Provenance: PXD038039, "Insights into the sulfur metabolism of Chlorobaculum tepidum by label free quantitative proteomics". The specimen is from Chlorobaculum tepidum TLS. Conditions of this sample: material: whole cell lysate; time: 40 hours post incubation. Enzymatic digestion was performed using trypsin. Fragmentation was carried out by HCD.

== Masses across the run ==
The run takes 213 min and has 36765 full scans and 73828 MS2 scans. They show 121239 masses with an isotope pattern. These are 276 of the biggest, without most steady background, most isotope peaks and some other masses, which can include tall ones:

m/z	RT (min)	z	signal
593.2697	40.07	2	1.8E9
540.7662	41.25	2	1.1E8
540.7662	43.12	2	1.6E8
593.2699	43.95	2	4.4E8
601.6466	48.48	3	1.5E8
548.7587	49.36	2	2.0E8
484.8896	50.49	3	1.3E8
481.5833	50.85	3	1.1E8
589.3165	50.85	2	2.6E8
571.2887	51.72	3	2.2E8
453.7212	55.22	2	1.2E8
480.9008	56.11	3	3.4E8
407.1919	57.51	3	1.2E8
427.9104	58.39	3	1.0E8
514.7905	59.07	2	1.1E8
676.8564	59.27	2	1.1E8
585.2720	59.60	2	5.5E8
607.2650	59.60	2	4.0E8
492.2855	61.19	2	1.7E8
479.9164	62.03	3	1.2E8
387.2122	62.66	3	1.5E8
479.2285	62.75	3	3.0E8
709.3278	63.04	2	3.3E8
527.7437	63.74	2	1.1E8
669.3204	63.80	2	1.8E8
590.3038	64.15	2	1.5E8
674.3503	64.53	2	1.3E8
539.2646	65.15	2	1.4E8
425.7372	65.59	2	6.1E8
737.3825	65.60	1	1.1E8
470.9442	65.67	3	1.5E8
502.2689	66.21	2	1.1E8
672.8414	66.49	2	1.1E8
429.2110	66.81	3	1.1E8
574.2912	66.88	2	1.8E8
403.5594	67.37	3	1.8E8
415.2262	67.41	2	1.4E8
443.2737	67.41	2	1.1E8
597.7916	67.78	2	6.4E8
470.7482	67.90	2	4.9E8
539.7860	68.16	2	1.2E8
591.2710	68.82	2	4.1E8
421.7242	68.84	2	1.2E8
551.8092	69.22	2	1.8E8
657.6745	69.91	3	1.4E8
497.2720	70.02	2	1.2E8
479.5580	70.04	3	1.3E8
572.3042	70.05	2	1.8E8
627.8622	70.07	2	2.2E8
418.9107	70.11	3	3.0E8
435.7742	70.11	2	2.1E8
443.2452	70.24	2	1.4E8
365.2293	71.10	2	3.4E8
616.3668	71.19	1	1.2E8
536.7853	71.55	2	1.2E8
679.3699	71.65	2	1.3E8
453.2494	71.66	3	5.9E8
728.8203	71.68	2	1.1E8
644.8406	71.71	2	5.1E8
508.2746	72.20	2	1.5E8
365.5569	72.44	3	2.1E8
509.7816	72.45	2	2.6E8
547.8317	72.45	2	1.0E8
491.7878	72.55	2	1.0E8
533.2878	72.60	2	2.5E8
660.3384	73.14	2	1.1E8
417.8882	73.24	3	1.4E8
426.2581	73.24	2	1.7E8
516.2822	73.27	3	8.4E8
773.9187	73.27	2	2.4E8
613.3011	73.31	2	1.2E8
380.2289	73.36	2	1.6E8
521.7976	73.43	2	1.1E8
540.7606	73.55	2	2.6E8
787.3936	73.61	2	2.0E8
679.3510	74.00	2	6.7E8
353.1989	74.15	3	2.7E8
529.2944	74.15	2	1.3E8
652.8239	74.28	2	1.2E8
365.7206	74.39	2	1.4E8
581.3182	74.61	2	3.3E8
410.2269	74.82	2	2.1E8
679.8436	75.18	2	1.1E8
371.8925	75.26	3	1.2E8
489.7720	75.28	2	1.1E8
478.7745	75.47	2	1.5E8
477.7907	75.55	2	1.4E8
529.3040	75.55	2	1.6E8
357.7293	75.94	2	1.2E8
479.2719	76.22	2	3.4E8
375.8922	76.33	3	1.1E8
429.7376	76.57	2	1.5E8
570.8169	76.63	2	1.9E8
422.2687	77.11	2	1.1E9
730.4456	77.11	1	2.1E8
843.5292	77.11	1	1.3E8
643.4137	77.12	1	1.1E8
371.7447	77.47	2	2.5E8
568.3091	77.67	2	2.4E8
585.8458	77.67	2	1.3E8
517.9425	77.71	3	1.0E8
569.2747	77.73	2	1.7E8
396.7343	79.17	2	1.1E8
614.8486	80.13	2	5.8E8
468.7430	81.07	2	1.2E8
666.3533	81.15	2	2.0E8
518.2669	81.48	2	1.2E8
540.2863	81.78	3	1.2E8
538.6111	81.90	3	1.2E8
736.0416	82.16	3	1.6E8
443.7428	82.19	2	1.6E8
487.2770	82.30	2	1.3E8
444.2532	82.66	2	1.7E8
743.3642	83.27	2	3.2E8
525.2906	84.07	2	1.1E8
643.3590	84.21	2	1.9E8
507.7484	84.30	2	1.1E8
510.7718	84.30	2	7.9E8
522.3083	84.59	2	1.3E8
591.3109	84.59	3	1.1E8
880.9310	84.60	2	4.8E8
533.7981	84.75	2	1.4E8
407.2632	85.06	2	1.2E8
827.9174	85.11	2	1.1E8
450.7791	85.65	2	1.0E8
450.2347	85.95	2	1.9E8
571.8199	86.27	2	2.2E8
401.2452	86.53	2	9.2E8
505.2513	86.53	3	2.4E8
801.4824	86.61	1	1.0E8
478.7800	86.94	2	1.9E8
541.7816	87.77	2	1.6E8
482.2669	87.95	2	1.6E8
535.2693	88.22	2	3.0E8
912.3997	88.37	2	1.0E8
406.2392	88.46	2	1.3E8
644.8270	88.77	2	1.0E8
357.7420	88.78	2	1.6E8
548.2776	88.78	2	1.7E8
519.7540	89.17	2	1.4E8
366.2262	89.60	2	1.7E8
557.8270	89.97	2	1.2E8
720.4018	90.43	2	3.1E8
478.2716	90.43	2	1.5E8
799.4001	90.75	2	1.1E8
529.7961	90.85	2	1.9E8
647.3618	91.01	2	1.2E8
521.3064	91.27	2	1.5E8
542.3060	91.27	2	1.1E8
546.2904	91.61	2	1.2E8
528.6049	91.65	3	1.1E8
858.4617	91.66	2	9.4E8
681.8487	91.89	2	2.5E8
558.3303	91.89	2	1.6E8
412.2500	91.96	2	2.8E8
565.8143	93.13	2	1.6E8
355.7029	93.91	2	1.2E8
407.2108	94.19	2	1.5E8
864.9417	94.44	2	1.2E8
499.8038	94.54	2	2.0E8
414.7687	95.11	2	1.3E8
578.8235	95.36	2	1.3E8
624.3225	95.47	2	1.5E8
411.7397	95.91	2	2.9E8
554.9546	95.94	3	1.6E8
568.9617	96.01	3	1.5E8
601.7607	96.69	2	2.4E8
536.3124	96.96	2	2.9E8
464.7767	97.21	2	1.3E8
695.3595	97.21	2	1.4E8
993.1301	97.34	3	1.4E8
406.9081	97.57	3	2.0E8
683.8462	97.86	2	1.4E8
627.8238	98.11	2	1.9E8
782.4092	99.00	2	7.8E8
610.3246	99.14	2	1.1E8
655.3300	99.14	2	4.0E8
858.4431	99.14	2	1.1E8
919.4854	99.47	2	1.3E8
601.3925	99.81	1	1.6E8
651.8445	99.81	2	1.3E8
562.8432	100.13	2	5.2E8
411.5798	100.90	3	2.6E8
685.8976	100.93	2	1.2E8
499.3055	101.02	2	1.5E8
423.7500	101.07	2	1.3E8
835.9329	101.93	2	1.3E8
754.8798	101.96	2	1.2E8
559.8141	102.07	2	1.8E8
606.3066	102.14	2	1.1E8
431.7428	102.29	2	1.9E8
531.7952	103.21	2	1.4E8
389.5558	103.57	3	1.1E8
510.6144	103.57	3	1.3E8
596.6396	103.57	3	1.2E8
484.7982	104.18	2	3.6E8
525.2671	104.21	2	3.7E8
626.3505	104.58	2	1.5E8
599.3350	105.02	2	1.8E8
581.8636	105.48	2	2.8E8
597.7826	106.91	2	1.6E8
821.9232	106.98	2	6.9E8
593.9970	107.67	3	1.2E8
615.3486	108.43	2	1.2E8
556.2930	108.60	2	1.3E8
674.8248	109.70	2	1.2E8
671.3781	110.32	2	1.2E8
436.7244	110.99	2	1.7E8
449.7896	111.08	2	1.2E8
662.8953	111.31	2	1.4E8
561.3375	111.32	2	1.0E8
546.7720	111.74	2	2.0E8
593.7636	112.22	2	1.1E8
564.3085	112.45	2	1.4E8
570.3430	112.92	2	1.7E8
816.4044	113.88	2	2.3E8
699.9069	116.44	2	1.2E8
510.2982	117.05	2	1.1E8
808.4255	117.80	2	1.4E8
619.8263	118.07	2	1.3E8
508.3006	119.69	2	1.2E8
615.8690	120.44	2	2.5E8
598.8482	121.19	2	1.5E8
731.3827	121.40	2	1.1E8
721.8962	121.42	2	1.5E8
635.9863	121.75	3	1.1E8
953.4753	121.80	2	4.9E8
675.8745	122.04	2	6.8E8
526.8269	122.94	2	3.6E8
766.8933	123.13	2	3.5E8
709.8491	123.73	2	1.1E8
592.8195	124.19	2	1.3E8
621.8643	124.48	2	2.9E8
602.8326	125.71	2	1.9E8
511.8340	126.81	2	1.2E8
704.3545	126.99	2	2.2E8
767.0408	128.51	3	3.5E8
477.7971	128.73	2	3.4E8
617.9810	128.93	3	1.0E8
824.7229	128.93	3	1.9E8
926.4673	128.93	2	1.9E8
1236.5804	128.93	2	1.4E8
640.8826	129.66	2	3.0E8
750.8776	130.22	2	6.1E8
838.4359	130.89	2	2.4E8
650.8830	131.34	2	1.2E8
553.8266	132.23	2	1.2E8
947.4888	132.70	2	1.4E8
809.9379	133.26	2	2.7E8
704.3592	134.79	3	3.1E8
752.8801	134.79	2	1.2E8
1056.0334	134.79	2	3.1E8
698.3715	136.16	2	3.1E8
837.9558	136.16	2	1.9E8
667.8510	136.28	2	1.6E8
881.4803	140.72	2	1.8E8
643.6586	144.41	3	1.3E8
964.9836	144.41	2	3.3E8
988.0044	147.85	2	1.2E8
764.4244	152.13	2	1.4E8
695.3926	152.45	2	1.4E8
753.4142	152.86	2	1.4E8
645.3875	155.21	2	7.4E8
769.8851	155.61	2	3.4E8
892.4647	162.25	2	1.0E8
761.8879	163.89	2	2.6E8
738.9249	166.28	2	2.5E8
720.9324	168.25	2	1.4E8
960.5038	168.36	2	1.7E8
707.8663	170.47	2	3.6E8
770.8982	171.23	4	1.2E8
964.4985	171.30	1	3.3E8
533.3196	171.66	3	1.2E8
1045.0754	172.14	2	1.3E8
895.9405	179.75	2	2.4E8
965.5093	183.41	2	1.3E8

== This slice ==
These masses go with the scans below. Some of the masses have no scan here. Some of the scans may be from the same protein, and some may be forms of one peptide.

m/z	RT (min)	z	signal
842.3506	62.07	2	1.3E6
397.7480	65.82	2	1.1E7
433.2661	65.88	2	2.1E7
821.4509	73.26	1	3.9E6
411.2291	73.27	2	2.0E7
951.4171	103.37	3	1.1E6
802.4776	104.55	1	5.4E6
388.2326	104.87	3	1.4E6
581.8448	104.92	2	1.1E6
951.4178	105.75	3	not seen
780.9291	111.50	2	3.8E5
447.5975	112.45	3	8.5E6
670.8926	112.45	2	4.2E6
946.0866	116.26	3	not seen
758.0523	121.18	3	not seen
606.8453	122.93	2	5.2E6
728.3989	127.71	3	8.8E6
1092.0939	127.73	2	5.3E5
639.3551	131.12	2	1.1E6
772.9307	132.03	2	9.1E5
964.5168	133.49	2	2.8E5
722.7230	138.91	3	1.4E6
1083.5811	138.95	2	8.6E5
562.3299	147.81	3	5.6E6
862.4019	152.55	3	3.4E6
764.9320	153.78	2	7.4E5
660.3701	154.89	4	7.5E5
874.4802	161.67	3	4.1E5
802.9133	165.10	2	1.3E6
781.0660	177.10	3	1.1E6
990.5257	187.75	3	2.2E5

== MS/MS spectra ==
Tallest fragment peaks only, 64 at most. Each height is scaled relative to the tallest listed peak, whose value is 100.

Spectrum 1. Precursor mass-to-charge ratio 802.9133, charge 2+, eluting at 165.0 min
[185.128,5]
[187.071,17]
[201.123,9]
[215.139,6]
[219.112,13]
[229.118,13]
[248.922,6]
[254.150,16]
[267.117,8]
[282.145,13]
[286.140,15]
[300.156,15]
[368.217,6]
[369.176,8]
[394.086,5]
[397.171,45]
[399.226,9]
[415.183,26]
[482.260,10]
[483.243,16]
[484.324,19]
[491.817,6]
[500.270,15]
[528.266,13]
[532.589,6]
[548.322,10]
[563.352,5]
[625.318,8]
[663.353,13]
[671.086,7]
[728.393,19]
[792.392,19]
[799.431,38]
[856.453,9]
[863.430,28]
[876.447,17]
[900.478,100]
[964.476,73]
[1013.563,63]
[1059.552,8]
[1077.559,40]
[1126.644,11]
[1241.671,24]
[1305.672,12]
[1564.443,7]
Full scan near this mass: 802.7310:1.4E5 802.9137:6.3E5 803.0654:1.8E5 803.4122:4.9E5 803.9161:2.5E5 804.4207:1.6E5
Peptide call: EGIDLLTAEDILM(+15.99)R
Reliability: confident
Marked peaks: y8-CH4SO = 900.478 | y8 = 964.476 | y9-CH4SO = 1013.563 | b4-H2O = 397.171 | y9 = 1077.559 | y7-CH4SO = 799.431 | y7 = 863.430 | b4 = 415.183 | y11-CH4SO = 1241.671 | y4-CH4SO = 484.324 | y6-CH4SO = 728.393 | y6 = 792.392 | b2 = 187.071 | b3 = 300.156 | a5 = 500.270 | internal-GID = 286.140 | b3-H2O = 282.145 | b5 = 528.266 | y5 = 663.353 | y11 = 1305.672 | y10-CH4SO = 1126.644 | y4 = 548.322 | internal-GIDL = 399.226 | y9-H2O = 1059.552

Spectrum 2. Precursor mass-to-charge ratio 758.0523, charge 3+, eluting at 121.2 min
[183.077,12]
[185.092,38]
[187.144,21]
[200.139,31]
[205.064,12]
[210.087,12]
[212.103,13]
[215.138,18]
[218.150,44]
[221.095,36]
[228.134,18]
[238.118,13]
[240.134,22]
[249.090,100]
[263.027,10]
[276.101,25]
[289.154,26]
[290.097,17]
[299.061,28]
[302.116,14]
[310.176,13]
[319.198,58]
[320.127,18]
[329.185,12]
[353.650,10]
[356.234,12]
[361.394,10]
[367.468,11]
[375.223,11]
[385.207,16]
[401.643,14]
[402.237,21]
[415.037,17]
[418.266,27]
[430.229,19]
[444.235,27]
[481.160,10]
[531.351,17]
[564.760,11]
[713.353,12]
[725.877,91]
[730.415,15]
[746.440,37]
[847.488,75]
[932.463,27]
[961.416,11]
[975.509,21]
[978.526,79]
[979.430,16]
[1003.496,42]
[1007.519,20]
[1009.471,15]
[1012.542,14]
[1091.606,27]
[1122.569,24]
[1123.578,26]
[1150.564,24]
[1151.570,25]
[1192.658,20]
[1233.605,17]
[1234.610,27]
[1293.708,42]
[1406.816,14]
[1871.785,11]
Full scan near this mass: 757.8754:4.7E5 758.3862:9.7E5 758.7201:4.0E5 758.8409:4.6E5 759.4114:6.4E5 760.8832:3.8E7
Peptide call: M(+15.99)TASSDEKITTIMTTNLVTAK
Reliability: confident
Marked peaks: b2 = 249.090 | y9 = 978.526 | y8 = 847.488 | y3 = 319.198 | y2 = 218.150 | y12 = 1293.708 | b2-CH4SO = 185.092 | y7 = 746.440 | a2 = 221.095 | y2-H2O = 200.139 | y4 = 418.266 | y10 = 1091.606 | internal-IT-CO = 187.144 | y11 = 1192.658 | internal-TTNL = 430.229 | internal-NL = 228.134 | internal-IT = 215.138 | b3 = 320.127 | internal-SSD = 290.097 | y5 = 531.351 | b9 = 979.430 | b3-H2O = 302.116 | y19++ = 1012.542 | internal-TNL = 329.185

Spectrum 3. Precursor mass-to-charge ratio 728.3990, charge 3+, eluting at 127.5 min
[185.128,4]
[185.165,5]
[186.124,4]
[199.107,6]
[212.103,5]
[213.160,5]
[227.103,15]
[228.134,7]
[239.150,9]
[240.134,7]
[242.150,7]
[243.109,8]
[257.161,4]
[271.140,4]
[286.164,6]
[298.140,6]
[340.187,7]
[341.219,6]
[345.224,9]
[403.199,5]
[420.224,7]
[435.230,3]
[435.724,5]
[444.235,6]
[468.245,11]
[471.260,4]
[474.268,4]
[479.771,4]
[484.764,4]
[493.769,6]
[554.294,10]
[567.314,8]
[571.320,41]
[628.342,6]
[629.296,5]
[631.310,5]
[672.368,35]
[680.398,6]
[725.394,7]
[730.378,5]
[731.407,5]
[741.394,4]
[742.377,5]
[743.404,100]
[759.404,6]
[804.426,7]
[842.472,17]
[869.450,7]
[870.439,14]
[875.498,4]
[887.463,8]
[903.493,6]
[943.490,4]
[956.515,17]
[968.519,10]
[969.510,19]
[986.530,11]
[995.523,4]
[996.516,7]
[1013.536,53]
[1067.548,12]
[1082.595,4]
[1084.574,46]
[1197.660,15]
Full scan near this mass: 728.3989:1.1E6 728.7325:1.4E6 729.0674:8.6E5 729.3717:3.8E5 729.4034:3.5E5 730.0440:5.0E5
Peptide call: QKYPELQVIAGNVATPEAVR
Reliability: confident
Marked peaks: y7 = 743.404 | y10 = 1013.536 | y11 = 1084.574 | y5 = 571.320 | y6 = 672.368 | b8-NH3 = 969.510 | y8 = 842.472 | y9 = 956.515 | internal-PE = 227.103 | y12 = 1197.660 | b7-NH3 = 870.439 | y11-NH3 = 1067.548 | internal-PELQ = 468.245 | b8 = 986.530 | b8-H2O = 968.519 | y5-NH3 = 554.294 | y3 = 345.224 | b2-H2O = 239.150 | b7 = 887.463 | internal-AGN = 243.109 | internal-PELQV = 567.314 | b2-NH3 = 240.134 | b3 = 420.224 | internal-PEL = 340.187 | y10-NH3 = 996.516 | b7-H2O = 869.450 | internal-LQ = 242.150 | y7-H2O = 725.394 | internal-QV = 228.134 | b7++ = 444.235 | b8++ = 493.769 | y5++ = 286.164 | internal-PEA = 298.140 | internal-TP = 199.107 | internal-PELQVI = 680.398 | internal-LQV = 341.219 | b6 = 759.404 | b5-NH3 = 629.296 | b6-NH3 = 742.377 | internal-VI-CO = 185.165 | b3-NH3 = 403.199 | b7-NH3++ = 435.724 | internal-VI = 213.160 | b2 = 257.161 | b6-H2O = 741.394 | internal-IA = 185.128 | internal-GNV = 271.140 | y4 = 474.268 | y10-H2O = 995.523 | b9-NH3 = 1082.595 | b8-H2O++ = 484.764 | b7-H2O++ = 435.230
Likely also present: RLEEIYVPNEPDPYNLPK (3+, m/z 729.37): y6 = 731.407 | b6 = 804.426 | b7 = 903.493 | y8 = 943.490

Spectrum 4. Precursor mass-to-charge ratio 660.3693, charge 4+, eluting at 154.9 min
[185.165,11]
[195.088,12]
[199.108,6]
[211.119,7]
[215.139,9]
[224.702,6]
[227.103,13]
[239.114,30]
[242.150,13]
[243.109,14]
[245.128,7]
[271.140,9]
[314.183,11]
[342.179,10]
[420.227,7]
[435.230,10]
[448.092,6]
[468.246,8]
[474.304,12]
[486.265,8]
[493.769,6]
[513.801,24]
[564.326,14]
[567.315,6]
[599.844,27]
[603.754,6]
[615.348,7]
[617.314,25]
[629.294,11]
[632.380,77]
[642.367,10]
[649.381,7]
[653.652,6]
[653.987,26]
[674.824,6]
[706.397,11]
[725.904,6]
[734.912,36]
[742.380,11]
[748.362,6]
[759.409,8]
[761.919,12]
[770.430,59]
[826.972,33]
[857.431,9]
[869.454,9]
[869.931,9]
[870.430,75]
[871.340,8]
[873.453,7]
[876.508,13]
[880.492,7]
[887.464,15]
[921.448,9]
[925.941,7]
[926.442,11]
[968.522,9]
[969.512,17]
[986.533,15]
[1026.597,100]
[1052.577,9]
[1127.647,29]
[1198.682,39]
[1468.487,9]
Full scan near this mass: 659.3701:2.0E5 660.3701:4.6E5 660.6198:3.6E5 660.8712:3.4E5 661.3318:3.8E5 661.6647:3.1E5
Against scan 3, this peptide measures about 455.27 Da heavier. The peaks in common include scan 3's b3, b6, b7, b8 and b8++. Shifted by that mass, divided by the ion's charge: scan 3's y5 to 1026.597 (y9 here), y5++ to 513.801 (y9++ here), y6 to 1127.647 (y10 here), y7 to 1198.682 (y11 here).
Peptide call: QKYPELQVIAGNVATPEAVRDLVK
Reliability: probable
Marked peaks: y9 = 1026.597 | b7-NH3 = 870.430 | y15++ = 770.430 | y11 = 1198.682 | y14++ = 734.912 | y16++ = 826.972 | y10 = 1127.647 | y11++ = 599.844 | y9++ = 513.801 | b8-NH3 = 969.512 | b7 = 887.464 | b8 = 986.533 | y10++ = 564.326 | internal-AGN = 243.109 | internal-PE = 227.103 | internal-LQ = 242.150 | y17++ = 876.508 | y15-NH3++ = 761.919 | b5-NH3 = 629.294 | y13++ = 706.397 | b6-NH3 = 742.380 | internal-AGNV = 342.179 | b7-H2O++ = 435.230 | b7-H2O = 869.454 | internal-GNV = 271.140 | b8-H2O = 968.522 | internal-PELQ = 468.246 | b6 = 759.409 | b3 = 420.227 | y12++ = 649.381 | internal-PELQV = 567.315 | y14-H2O++ = 725.904 | internal-TP = 199.108 | b8++ = 493.769

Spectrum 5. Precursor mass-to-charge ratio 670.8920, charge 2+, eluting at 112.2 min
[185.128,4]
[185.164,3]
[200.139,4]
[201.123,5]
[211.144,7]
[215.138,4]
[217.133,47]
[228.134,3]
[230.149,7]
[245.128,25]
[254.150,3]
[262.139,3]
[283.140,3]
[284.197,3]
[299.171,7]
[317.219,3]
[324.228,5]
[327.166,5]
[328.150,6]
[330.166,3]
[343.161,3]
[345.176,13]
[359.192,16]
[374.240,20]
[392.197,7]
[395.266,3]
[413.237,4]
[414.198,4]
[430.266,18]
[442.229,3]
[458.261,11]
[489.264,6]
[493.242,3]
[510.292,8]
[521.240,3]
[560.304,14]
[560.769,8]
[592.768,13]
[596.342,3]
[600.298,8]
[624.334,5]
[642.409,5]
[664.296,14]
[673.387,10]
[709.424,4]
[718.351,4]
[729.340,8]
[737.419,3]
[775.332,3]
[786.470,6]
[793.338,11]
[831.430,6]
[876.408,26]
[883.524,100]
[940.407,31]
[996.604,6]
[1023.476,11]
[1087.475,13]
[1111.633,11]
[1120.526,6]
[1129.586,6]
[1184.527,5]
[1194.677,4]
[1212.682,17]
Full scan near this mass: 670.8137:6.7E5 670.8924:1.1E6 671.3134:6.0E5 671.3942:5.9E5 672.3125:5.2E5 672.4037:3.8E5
Peptide call: KTDIPLIADGGIK
Reliability: confident
Marked peaks: y9 = 883.524 | y4 = 374.240 | a4 = 430.266 | y12 = 1212.682 | y6 = 560.304 | b3 = 345.176 | b4 = 458.261 | y11 = 1111.633 | y7 = 673.387 | internal-PLIAD = 510.292 | b2 = 230.149 | y5 = 489.264 | y10 = 996.604 | b3-NH3 = 328.150 | y8 = 786.470 | b3-H2O = 327.166 | internal-IPL = 324.228 | b12 = 1194.677 | internal-LIAD = 413.237 | internal-GGI = 228.134 | internal-DGGI = 343.161 | y3 = 317.219 | internal-PLIA = 395.266 | internal-TDI = 330.166
Likely also present: GVPFFEGTM(+15.99)PDK (2+, m/z 670.82): b3 = 254.150 | y2 = 262.139 | y3 = 359.192 | y6 = 664.296 | y7 = 793.338 | y8 = 940.407 | y9 = 1087.475 | y10 = 1184.527

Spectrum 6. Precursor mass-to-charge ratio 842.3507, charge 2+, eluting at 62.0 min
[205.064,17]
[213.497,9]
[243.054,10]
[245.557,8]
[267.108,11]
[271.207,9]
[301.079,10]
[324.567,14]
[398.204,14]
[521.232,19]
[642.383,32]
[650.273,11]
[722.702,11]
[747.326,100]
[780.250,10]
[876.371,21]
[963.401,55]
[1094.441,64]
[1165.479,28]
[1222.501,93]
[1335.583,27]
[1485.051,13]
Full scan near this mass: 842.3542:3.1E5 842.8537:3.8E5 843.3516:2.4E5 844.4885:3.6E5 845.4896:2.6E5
Peptide call: GM(+15.99)GSLGAMSEPEGSSDR
Reliability: confident
Marked peaks: y7 = 747.326 | y12 = 1222.501 | y10 = 1094.441 | y9 = 963.401 | y11 = 1165.479 | y13 = 1335.583 | y8 = 876.371 | y5 = 521.232 | b2 = 205.064 | b5-CH4SO = 398.204 | y6 = 650.273

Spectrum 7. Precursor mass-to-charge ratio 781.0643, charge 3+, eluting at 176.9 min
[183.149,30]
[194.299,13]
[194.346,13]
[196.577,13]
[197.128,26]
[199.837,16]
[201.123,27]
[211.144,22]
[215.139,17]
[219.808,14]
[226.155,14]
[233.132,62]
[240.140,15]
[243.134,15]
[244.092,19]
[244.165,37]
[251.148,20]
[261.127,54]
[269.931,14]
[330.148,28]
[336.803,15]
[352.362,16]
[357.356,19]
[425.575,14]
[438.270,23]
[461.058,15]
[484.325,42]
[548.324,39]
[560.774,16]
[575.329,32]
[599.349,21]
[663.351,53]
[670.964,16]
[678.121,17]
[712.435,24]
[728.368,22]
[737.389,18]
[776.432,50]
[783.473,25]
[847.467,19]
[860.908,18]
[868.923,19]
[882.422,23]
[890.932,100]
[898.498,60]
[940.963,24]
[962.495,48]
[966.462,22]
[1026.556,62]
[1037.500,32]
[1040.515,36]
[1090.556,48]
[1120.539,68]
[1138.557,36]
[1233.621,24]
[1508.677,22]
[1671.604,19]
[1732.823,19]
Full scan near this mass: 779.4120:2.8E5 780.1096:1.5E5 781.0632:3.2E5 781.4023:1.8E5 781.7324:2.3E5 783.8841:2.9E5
Peptide call: NPIHLFEDATIQDAIDLM(+15.99)IR
Reliability: confident
Marked peaks: b10-H2O = 1120.539 | y9-CH4SO = 1026.556 | y8-CH4SO = 898.498 | y5 = 663.351 | y6 = 776.432 | y9 = 1090.556 | y8 = 962.495 | y4-CH4SO = 484.325 | y4 = 548.324 | b10 = 1138.557 | b9 = 1037.500 | b5 = 575.329 | y7-CH4SO = 783.473 | y6-CH4SO = 712.435 | b11-H2O = 1233.621 | b8 = 966.462 | y5-CH4SO = 599.349 | y7 = 847.467 | b10-H2O++ = 560.774

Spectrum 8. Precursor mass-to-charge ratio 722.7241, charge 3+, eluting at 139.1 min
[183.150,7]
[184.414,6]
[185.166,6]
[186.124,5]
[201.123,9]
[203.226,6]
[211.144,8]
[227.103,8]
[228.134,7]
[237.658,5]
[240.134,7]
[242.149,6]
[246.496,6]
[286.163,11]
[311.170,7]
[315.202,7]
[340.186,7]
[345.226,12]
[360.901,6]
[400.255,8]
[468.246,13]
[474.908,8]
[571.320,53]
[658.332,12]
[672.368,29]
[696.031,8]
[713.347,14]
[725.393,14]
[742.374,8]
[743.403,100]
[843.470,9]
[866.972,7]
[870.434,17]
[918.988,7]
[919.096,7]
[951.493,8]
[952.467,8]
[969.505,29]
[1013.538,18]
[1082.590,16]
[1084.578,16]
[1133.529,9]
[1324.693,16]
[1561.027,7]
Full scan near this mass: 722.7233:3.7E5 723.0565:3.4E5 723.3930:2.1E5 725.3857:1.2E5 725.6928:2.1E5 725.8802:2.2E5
Compared with scan 3, this peptide measures about 17.02 Da lighter. Shared peaks include that scan's y3, y5, y5++, y6, y7, y10 and y11. Shifted by that mass: scan 3's b2 to 240.134, b6 to 742.374, b7 to 870.434, b8 to 969.505.
Peptide call: (-17.03)-QKYPELQVIAGNVATPEAVR
Reliability: confident
Marked peaks: y7 = 743.403 | y5 = 571.320 | b8 = 969.505 | y6 = 672.368 | y10 = 1013.538 | b7 = 870.434 | b12 = 1324.693 | y11 = 1084.578 | b9 = 1082.590 | y7-H2O = 725.393 | internal-PELQ = 468.246 | y3 = 345.226 | y5++ = 286.163 | b8-NH3 = 952.467 | internal-PE = 227.103 | b6 = 742.374 | b8-H2O = 951.493 | b2 = 240.134 | internal-PEL = 340.186 | internal-QV = 228.134 | internal-LQ = 242.149

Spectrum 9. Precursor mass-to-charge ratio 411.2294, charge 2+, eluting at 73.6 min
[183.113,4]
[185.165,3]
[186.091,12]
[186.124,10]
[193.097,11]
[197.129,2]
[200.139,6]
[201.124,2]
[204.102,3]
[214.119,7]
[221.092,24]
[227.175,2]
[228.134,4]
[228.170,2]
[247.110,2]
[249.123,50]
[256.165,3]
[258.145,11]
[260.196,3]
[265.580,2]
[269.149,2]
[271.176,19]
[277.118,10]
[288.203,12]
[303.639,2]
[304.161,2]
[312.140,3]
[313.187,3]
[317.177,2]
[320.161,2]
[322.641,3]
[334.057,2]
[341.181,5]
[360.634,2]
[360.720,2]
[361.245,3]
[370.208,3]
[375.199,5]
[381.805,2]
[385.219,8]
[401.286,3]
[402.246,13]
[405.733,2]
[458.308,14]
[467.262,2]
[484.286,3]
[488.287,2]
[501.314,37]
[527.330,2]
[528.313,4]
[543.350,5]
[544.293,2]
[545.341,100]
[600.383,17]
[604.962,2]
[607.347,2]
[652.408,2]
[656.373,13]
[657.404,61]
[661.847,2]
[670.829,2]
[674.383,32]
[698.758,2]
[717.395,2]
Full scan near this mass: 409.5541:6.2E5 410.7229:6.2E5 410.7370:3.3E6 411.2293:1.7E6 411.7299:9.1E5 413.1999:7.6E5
Peptide call: FESGIIR
Reliability: confident
Marked peaks: y5 = 545.341 | a2 = 249.123 | y6 = 674.383 | y2-NH3 = 271.176 | y4 = 458.308 | y6-H2O = 656.373 | y2 = 288.203 | internal-SGI = 258.145 | b2 = 277.118 | y5-NH3 = 528.313 | y3 = 401.286 | y5-H2O = 527.330 | internal-II = 227.175
Likely also present: YGVVNIR (2+, m/z 410.74): b2 = 221.092 | b3 = 320.161 | y3 = 402.246 | y4 = 501.314 | y5 = 600.383 | y6 = 657.404

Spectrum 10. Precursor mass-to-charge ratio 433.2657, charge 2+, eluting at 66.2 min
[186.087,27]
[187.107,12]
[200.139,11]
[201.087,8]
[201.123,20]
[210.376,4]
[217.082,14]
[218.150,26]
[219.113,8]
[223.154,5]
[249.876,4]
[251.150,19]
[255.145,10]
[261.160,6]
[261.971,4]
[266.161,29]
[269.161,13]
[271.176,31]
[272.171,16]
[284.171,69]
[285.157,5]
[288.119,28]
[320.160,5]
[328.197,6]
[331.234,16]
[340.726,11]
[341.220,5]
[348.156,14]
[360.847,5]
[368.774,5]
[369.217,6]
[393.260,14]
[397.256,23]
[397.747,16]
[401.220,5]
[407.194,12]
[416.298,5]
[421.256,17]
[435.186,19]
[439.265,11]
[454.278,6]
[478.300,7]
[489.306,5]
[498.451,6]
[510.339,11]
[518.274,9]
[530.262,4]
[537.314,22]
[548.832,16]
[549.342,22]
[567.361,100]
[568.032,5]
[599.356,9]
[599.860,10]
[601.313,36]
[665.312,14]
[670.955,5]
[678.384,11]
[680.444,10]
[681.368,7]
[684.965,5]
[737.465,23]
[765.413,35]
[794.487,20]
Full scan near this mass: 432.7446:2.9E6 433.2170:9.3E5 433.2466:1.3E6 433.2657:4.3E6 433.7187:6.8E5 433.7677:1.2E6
Peptide call: AGGIGIIHK
Reliability: confident
Marked peaks: y5 = 567.361 | y2 = 284.171 | y2-H2O = 266.161 | b3 = 186.087 | y3 = 397.256 | y7 = 737.465 | y8 = 794.487 | internal-GIIH = 421.256 | y8++ = 397.747 | y6++ = 340.726 | y4 = 510.339 | y6 = 680.444 | internal-GIGI = 341.220 | internal-GGIG = 285.157
Likely also present: VSEAFIAK (2+, m/z 432.74): b2 = 187.107 | y2 = 218.150 | y3 = 331.234 | y4 = 478.300 | y5 = 549.342 | y6 = 678.384 | y7 = 765.413

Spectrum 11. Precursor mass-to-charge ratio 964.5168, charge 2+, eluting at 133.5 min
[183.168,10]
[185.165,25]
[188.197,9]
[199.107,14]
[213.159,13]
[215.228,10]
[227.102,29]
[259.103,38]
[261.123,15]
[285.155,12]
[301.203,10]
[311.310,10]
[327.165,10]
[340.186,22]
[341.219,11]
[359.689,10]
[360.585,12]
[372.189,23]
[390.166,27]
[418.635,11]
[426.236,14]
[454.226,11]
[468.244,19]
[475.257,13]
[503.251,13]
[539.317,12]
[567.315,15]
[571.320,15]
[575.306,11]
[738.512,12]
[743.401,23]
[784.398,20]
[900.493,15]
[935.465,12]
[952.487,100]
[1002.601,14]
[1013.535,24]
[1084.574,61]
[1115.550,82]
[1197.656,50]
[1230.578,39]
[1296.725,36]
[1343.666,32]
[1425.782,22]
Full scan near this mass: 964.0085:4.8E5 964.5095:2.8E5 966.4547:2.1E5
Peptide call: YPELQVIAGNVATPEAVR isolated at M+1
Reliability: probable
Marked peaks: y11 = 1084.574 | y12 = 1197.656 | y13 = 1296.725 | b3 = 390.166 | y10 = 1013.535 | y7 = 743.401 | internal-PEL = 340.186 | internal-PELQ = 468.244 | b2 = 261.123 | y5 = 571.320 | internal-PELQV = 567.315 | b4 = 503.251 | a4 = 475.257 | internal-NVA = 285.155 | internal-LQV = 341.219

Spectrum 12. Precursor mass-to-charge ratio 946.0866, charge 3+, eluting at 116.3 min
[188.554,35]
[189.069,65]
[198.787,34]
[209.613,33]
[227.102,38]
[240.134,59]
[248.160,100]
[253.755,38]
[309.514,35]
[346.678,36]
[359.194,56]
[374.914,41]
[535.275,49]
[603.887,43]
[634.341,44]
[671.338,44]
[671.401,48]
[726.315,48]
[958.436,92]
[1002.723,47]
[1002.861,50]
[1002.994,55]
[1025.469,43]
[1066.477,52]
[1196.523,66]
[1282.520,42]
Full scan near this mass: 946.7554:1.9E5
Peptide call: GMGSLGAMSEPEGSSDRYFQDVSAETK
Reliability: possible
Marked peaks: y2 = 248.160 | y17++ = 958.436 | b2 = 189.069 | y3-H2O = 359.194 | y19++ = 1066.477 | y5 = 535.275 | y6 = 634.341

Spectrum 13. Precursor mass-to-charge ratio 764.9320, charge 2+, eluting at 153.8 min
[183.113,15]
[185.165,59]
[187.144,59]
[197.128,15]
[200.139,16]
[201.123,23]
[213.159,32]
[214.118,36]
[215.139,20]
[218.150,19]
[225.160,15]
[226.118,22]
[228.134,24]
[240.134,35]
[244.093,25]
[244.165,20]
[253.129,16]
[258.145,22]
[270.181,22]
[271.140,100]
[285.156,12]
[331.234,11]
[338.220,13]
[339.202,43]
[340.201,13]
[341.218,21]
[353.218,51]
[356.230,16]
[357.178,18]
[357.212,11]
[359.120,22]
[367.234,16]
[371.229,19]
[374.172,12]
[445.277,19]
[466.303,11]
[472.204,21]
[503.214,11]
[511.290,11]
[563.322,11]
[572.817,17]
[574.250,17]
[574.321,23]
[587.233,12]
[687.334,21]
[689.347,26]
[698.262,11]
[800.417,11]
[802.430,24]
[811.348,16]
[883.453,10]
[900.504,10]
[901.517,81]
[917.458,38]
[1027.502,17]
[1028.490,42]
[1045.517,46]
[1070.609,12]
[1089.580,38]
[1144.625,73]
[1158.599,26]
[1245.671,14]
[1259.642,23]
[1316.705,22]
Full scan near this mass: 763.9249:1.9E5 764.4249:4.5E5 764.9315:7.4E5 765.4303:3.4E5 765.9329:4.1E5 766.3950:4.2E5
Peptide call: IVAGVGMPQLTAIMK
Reliability: probable
Marked peaks: y8 = 901.517 | a2 = 185.165 | y10 = 1089.580 | b2 = 213.159 | y13 = 1316.705 | b4 = 341.218 | y12 = 1245.671 | y5 = 563.322

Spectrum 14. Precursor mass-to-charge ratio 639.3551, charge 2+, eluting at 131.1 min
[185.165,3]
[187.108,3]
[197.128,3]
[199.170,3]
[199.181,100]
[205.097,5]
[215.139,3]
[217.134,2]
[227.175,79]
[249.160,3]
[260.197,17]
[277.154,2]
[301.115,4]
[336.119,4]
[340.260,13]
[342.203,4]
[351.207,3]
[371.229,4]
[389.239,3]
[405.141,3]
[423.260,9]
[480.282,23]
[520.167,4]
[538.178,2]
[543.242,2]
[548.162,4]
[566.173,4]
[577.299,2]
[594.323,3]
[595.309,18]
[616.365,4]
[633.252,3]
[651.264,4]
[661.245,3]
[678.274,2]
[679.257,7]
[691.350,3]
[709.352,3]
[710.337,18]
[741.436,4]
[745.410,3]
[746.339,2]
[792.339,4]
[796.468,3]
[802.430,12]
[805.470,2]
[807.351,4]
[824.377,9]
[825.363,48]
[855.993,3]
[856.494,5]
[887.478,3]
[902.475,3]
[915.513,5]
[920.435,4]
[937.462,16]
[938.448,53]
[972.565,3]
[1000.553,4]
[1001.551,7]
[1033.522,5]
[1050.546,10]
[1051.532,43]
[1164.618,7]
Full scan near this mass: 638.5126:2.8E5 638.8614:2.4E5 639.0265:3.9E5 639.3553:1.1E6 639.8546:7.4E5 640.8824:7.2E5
Peptide call: LLIIDDN(+0.98)GYLK
Reliability: confident
Marked peaks: a2 = 199.181 | b2 = 227.175 | y8 = 938.448 | y7 = 825.363 | y9 = 1051.532 | y4 = 480.282 | y5 = 595.309 | y6 = 710.337 | y2 = 260.197 | b3 = 340.260 | y3 = 423.260 | y10 = 1164.618 | y9-H2O = 1033.522 | y7-H2O = 807.351 | y8-H2O = 920.435 | internal-IID = 342.203 | internal-N(+0.98)GY = 336.119 | internal-YL-CO = 249.160 | internal-YL = 277.154

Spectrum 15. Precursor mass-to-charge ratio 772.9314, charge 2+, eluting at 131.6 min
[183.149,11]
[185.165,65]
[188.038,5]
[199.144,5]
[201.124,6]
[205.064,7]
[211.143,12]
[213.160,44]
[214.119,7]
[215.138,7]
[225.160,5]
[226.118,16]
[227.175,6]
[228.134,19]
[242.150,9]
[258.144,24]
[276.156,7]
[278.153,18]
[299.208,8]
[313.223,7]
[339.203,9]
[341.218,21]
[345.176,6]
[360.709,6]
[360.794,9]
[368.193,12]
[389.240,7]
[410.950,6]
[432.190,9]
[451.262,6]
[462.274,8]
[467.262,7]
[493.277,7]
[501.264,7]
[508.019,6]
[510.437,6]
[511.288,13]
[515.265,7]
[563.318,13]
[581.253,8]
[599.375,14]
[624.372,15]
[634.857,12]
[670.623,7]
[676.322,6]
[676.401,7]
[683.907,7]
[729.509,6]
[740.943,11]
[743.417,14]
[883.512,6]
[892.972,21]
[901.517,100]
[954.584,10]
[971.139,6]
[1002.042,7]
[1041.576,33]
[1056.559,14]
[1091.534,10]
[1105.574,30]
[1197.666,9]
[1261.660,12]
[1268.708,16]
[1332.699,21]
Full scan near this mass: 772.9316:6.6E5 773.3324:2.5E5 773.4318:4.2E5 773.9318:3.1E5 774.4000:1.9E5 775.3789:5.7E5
Against scan 13, this peptide measures about 16.00 Da heavier. Shared peaks include scan 13's b2, b4, y5 and y8. Shifted by that mass: that scan's y10 to 1105.574, y12 to 1261.660, y13 to 1332.699.
Peptide call: IVAGVGM(+15.99)PQLTAIMK
Reliability: confident
Marked peaks: y8 = 901.517 | a2 = 185.165 | b2 = 213.160 | y10-CH4SO = 1041.576 | y10 = 1105.574 | y13 = 1332.699 | b4 = 341.218 | internal-VAG = 228.134 | y2 = 278.153 | y13-CH4SO = 1268.708 | internal-PQ = 226.118 | internal-PQLTAI = 624.372 | internal-PQLTA = 511.288 | y5 = 563.318 | y12 = 1261.660 | internal-PQL = 339.203 | y12-CH4SO = 1197.666 | internal-QL = 242.150 | y4 = 462.274 | y6 = 676.401 | internal-GM(+15.99) = 205.064 | internal-GVG = 214.119 | internal-LT = 215.138 | a4 = 313.223 | y8-H2O = 883.512 | y8++ = 451.262

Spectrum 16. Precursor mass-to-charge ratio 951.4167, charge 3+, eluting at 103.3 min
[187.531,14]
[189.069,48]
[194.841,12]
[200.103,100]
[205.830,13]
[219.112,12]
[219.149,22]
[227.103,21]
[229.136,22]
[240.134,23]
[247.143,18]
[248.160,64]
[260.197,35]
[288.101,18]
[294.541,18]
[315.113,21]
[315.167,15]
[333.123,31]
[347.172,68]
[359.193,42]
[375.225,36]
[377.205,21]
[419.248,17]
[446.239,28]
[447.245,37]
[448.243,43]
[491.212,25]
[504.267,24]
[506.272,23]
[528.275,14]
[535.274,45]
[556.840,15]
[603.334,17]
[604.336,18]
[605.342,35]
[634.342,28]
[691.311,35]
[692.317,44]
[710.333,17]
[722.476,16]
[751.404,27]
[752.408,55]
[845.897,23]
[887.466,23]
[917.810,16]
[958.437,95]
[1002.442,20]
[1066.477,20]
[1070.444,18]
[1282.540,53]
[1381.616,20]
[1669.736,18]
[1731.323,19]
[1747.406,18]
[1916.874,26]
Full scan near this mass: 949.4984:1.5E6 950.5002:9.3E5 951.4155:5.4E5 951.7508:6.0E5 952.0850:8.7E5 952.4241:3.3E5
Peptide call: GMGSLGAM(+15.99)SEPEGSSDRYFQDVSAETK
Reliability: probable
Marked peaks: y17++ = 958.437 | y2 = 248.160 | b2 = 189.069 | y5 = 535.274 | y4 = 448.243 | y3-H2O = 359.193 | b4 = 333.123 | y6 = 634.342 | y3 = 377.205 | b4-H2O = 315.113 | y19++ = 1066.477 | internal-GSLG = 315.167

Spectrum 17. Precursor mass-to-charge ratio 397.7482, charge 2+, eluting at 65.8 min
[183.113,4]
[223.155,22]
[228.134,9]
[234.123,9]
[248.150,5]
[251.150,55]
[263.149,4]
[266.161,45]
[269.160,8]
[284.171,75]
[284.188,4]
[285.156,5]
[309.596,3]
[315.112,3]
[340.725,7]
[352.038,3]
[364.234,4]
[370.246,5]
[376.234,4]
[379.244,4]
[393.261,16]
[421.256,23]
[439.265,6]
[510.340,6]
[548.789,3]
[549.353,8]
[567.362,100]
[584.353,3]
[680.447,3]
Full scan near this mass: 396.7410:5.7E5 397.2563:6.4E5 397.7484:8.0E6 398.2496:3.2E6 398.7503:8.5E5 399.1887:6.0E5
Relative to scan 10, this peptide measures about 71.03 Da lighter. Shared peaks include that scan's y2, y4, y5, y6 and y6++.
Peptide call: GGIGIIHK
Reliability: confident
Marked peaks: y5 = 567.362 | y2 = 284.171 | internal-IH = 251.150 | y2-H2O = 266.161 | internal-GIIH = 421.256 | internal-IH-CO = 223.155 | b3 = 228.134 | y6++ = 340.725 | y4 = 510.340 | b4 = 285.156 | y3-H2O = 379.244 | internal-IIH = 364.234 | y6 = 680.447

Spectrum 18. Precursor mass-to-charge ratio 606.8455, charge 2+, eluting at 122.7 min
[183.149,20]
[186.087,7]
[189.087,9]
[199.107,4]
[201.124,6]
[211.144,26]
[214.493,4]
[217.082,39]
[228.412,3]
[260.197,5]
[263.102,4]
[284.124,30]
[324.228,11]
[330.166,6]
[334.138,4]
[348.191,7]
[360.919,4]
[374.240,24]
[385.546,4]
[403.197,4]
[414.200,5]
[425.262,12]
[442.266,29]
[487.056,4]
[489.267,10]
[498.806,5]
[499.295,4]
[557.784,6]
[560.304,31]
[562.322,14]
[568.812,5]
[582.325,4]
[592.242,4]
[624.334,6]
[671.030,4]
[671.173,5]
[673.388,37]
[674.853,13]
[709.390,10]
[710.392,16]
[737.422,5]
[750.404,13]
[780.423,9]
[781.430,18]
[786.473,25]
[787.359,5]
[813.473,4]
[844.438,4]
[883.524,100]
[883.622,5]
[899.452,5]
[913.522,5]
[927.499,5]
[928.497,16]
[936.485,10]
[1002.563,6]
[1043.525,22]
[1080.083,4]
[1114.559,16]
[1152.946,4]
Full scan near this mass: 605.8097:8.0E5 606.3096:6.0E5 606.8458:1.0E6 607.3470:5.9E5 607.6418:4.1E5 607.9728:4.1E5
Against scan 5, this peptide measures about 128.09 Da lighter. Recurring here: scan 5's y4, y5, y6, y7, y8 and y9. Shifted by that mass: that scan's b3 to 217.082 (b2 here), b4 to 330.166 (b3 here).
Peptide call: TDIPLIADGGIK
Reliability: confident
Marked peaks: y9 = 883.524 | b2 = 217.082 | y7 = 673.388 | y6 = 560.304 | y9++ = 442.266 | internal-IP = 211.144 | y8 = 786.473 | y4 = 374.240 | internal-IP-CO = 183.149 | internal-IPL = 324.228 | y5 = 489.267 | a2 = 189.087 | b3 = 330.166 | y2 = 260.197 | y10++ = 498.806

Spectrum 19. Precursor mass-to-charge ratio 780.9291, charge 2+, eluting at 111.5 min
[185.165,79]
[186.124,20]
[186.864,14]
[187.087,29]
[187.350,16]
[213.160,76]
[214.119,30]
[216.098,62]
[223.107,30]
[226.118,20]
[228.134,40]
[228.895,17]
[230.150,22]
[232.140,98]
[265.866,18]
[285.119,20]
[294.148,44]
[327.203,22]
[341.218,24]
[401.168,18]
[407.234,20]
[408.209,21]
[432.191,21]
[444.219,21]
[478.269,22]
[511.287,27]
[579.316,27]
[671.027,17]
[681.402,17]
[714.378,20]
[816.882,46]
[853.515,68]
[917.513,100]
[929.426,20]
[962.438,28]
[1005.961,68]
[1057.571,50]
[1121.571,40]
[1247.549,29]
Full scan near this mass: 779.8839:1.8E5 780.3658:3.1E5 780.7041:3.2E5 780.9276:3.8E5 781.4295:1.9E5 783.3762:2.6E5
Compared with scan 15, the neutral mass is about 16.00 Da heavier. Shared peaks include scan 15's b2 and b4. Moved by the same mass: scan 15's y2 to 294.148, y4 to 478.269, y5 to 579.316, y8 to 917.513, y10 to 1121.571.
Peptide call: IVAGVGM(+15.99)PQLTAIM(+15.99)K
Reliability: confident
Marked peaks: y8 = 917.513 | a2 = 185.165 | b2 = 213.160 | y8-CH4SO = 853.515 | y10-CH4SO = 1057.571 | y2 = 294.148 | y10 = 1121.571 | internal-VAG = 228.134 | internal-GVG = 214.119 | internal-PQLTA = 511.287 | y5 = 579.316 | b4 = 341.218 | y4 = 478.269 | internal-VAGV = 327.203 | y2-CH4SO = 230.150 | y3 = 407.234

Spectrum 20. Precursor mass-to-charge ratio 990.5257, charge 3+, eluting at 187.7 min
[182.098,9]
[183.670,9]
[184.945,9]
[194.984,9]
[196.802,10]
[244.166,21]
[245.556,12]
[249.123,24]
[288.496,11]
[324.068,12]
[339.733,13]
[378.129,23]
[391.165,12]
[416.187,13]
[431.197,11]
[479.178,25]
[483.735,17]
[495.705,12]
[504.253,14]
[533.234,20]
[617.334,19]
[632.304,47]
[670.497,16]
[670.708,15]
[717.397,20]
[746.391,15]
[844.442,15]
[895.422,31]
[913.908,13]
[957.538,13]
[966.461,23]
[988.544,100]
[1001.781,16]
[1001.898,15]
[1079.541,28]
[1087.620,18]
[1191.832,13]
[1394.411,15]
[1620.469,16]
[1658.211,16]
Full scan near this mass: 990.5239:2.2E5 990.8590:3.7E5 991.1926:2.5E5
Peptide call: M(+15.99)DKILYDALTFDDVLLVPAYSNVLPK
Reliability: probable
Marked peaks: y9 = 988.544 | internal-PAYSNV = 632.304 | b7 = 895.422 | b9 = 1079.541 | internal-TFDD = 479.178 | b8 = 966.461 | internal-FDD = 378.129 | y2 = 244.166 | internal-PAYSN = 533.234 | b5 = 617.334 | y10 = 1087.620 | b8++ = 483.735 | b4 = 504.253 | b3 = 391.165

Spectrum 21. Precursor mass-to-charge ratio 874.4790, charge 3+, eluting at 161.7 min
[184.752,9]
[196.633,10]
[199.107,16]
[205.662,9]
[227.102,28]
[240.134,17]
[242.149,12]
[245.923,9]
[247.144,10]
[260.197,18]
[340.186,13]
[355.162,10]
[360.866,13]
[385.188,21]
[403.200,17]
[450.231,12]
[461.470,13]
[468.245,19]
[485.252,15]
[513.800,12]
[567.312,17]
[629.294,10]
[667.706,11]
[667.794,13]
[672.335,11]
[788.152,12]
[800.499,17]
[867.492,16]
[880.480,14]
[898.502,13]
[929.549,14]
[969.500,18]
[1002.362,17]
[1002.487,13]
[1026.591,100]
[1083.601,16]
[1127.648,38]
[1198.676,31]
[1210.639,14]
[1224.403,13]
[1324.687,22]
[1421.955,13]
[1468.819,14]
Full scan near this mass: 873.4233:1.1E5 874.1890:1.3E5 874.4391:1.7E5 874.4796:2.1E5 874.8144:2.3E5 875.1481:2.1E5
Compared with scan 4, the neutral mass is about 17.03 Da lighter. Recurring here: scan 4's y9, y9++, y10 and y11. Shifted by that mass, divided by the ion's charge: that scan's b3 to 403.200, b8 to 969.500, b8++ to 485.252.
Peptide call: (-17.03)-QKYPELQVIAGNVATPEAVRDLVK
Reliability: confident
Marked peaks: y9 = 1026.591 | y10 = 1127.648 | y11 = 1198.676 | internal-PE = 227.102 | b12 = 1324.687 | b3-H2O = 385.188 | internal-PELQ = 468.245 | b8 = 969.500 | y7 = 800.499 | internal-PELQV = 567.312 | b2 = 240.134 | b3 = 403.200 | internal-TP = 199.107 | y17-H2O++ = 867.492 | b8++ = 485.252 | y14 = 1468.819 | b11 = 1210.639 | y8 = 929.549 | internal-PEL = 340.186 | y9++ = 513.800 | internal-LQ = 242.149 | b5 = 629.294

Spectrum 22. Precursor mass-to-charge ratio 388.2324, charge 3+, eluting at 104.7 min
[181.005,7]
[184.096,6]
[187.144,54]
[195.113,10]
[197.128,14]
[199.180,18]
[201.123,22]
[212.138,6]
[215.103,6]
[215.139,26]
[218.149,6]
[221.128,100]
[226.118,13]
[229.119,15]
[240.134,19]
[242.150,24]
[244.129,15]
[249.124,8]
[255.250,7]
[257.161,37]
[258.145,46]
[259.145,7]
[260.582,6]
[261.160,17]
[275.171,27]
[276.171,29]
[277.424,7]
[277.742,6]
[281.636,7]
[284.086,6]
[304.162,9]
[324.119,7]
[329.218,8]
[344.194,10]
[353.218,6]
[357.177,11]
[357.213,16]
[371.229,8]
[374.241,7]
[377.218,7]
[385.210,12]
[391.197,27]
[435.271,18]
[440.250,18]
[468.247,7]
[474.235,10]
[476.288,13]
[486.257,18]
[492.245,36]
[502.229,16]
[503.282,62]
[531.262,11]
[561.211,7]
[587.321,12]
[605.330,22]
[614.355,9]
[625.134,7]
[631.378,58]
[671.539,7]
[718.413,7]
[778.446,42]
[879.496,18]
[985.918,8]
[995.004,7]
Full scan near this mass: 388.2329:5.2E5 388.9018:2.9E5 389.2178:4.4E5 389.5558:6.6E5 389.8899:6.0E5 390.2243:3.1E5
Peptide call: GLITFKDIQK
Reliability: confident
Marked peaks: y4 = 503.282 | y5 = 631.378 | y2-NH3 = 258.145 | y6 = 778.446 | y2-H2O = 257.161 | internal-TFKD = 492.245 | internal-FKD = 391.197 | y2 = 275.171 | y4-NH3 = 486.257 | y7 = 879.496 | y7++ = 440.250 | internal-KDI = 357.213 | internal-DIQ = 357.177 | y5-NH3 = 614.355 | y3-NH3 = 371.229 | internal-TFK = 377.218

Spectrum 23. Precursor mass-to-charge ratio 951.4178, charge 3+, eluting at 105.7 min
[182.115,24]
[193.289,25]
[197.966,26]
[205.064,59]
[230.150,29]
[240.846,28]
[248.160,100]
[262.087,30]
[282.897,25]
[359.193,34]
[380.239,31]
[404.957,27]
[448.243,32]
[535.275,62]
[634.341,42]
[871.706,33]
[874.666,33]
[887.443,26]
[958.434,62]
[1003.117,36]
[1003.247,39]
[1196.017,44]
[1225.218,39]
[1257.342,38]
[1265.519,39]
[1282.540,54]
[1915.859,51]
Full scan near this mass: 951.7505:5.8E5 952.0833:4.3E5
Same precursor as scan 16, but 2 min later. A modification may sit on another residue here, which would move the fragments between the two sites. The peaks in common include scan 16's y2, y4, y5, y6 and y17++.
Peptide call: GM(+15.99)GSLGAMSEPEGSSDRYFQDVSAETK
Reliability: probable
Marked peaks: y2 = 248.160 | y17++ = 958.434 | y5 = 535.275 | b2 = 205.064 | y17 = 1915.859 | y22++ = 1196.017 | y6 = 634.341 | y3-H2O = 359.193 | y4 = 448.243 | b3 = 262.087 | y2-H2O = 230.150

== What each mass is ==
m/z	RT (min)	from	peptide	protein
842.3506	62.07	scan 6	GM(+15.99)GSLGAMSEPEGSSDR	guaB
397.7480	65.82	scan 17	GGIGIIHK	guaB
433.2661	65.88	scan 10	AGGIGIIHK	guaB
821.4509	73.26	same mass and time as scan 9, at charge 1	FESGIIR	guaB
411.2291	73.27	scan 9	FESGIIR	guaB
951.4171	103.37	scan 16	GMGSLGAM(+15.99)SEPEGSSDRYFQDVSAETK	guaB
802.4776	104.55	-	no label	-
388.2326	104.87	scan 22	GLITFKDIQK	guaB
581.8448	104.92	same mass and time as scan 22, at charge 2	GLITFKDIQK	guaB
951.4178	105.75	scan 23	GM(+15.99)GSLGAMSEPEGSSDRYFQDVSAETK	guaB
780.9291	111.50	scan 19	IVAGVGM(+15.99)PQLTAIM(+15.99)K	guaB
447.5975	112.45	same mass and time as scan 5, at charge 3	KTDIPLIADGGIK	guaB
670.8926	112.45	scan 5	KTDIPLIADGGIK	guaB
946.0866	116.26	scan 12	GMGSLGAMSEPEGSSDRYFQDVSAETK (uncertain)	guaB, if the peptide is right
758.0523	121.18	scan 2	M(+15.99)TASSDEKITTIMTTNLVTAK	guaB
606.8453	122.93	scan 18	TDIPLIADGGIK	guaB
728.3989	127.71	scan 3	QKYPELQVIAGNVATPEAVR	guaB
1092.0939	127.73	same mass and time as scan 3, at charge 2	QKYPELQVIAGNVATPEAVR	guaB
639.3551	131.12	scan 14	LLIIDDN(+0.98)GYLK	guaB
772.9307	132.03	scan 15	IVAGVGM(+15.99)PQLTAIMK	guaB
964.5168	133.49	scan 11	YPELQVIAGNVATPEAVR isolated at M+1	guaB
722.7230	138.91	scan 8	(-17.03)-QKYPELQVIAGNVATPEAVR	guaB
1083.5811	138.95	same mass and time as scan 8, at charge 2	(-17.03)-QKYPELQVIAGNVATPEAVR	guaB
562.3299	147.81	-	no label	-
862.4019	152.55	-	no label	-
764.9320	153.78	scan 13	IVAGVGMPQLTAIMK	guaB
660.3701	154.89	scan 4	QKYPELQVIAGNVATPEAVRDLVK	guaB
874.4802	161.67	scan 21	(-17.03)-QKYPELQVIAGNVATPEAVRDLVK	guaB
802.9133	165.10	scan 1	EGIDLLTAEDILM(+15.99)R	guaB
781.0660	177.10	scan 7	NPIHLFEDATIQDAIDLM(+15.99)IR	guaB
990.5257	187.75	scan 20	M(+15.99)DKILYDALTFDDVLLVPAYSNVLPK	guaB

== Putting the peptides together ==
- Scans 1, 2, 3, 4, 5, 6, 7, 8, 9, 10, 11, 13, 14, 15, 16, 17, 18, 19, 20, 21, 22 and 23: 17 peptides of Inosine-5'-monophosphate dehydrogenase (guaB, Q8KCW4). These scans cover residues 1-26, 64-72, 89-115, 146-180, 186-206, 269-292, 312-326, 333-345 and 390-416 of its 494 residues. Scan 12 may belong here too.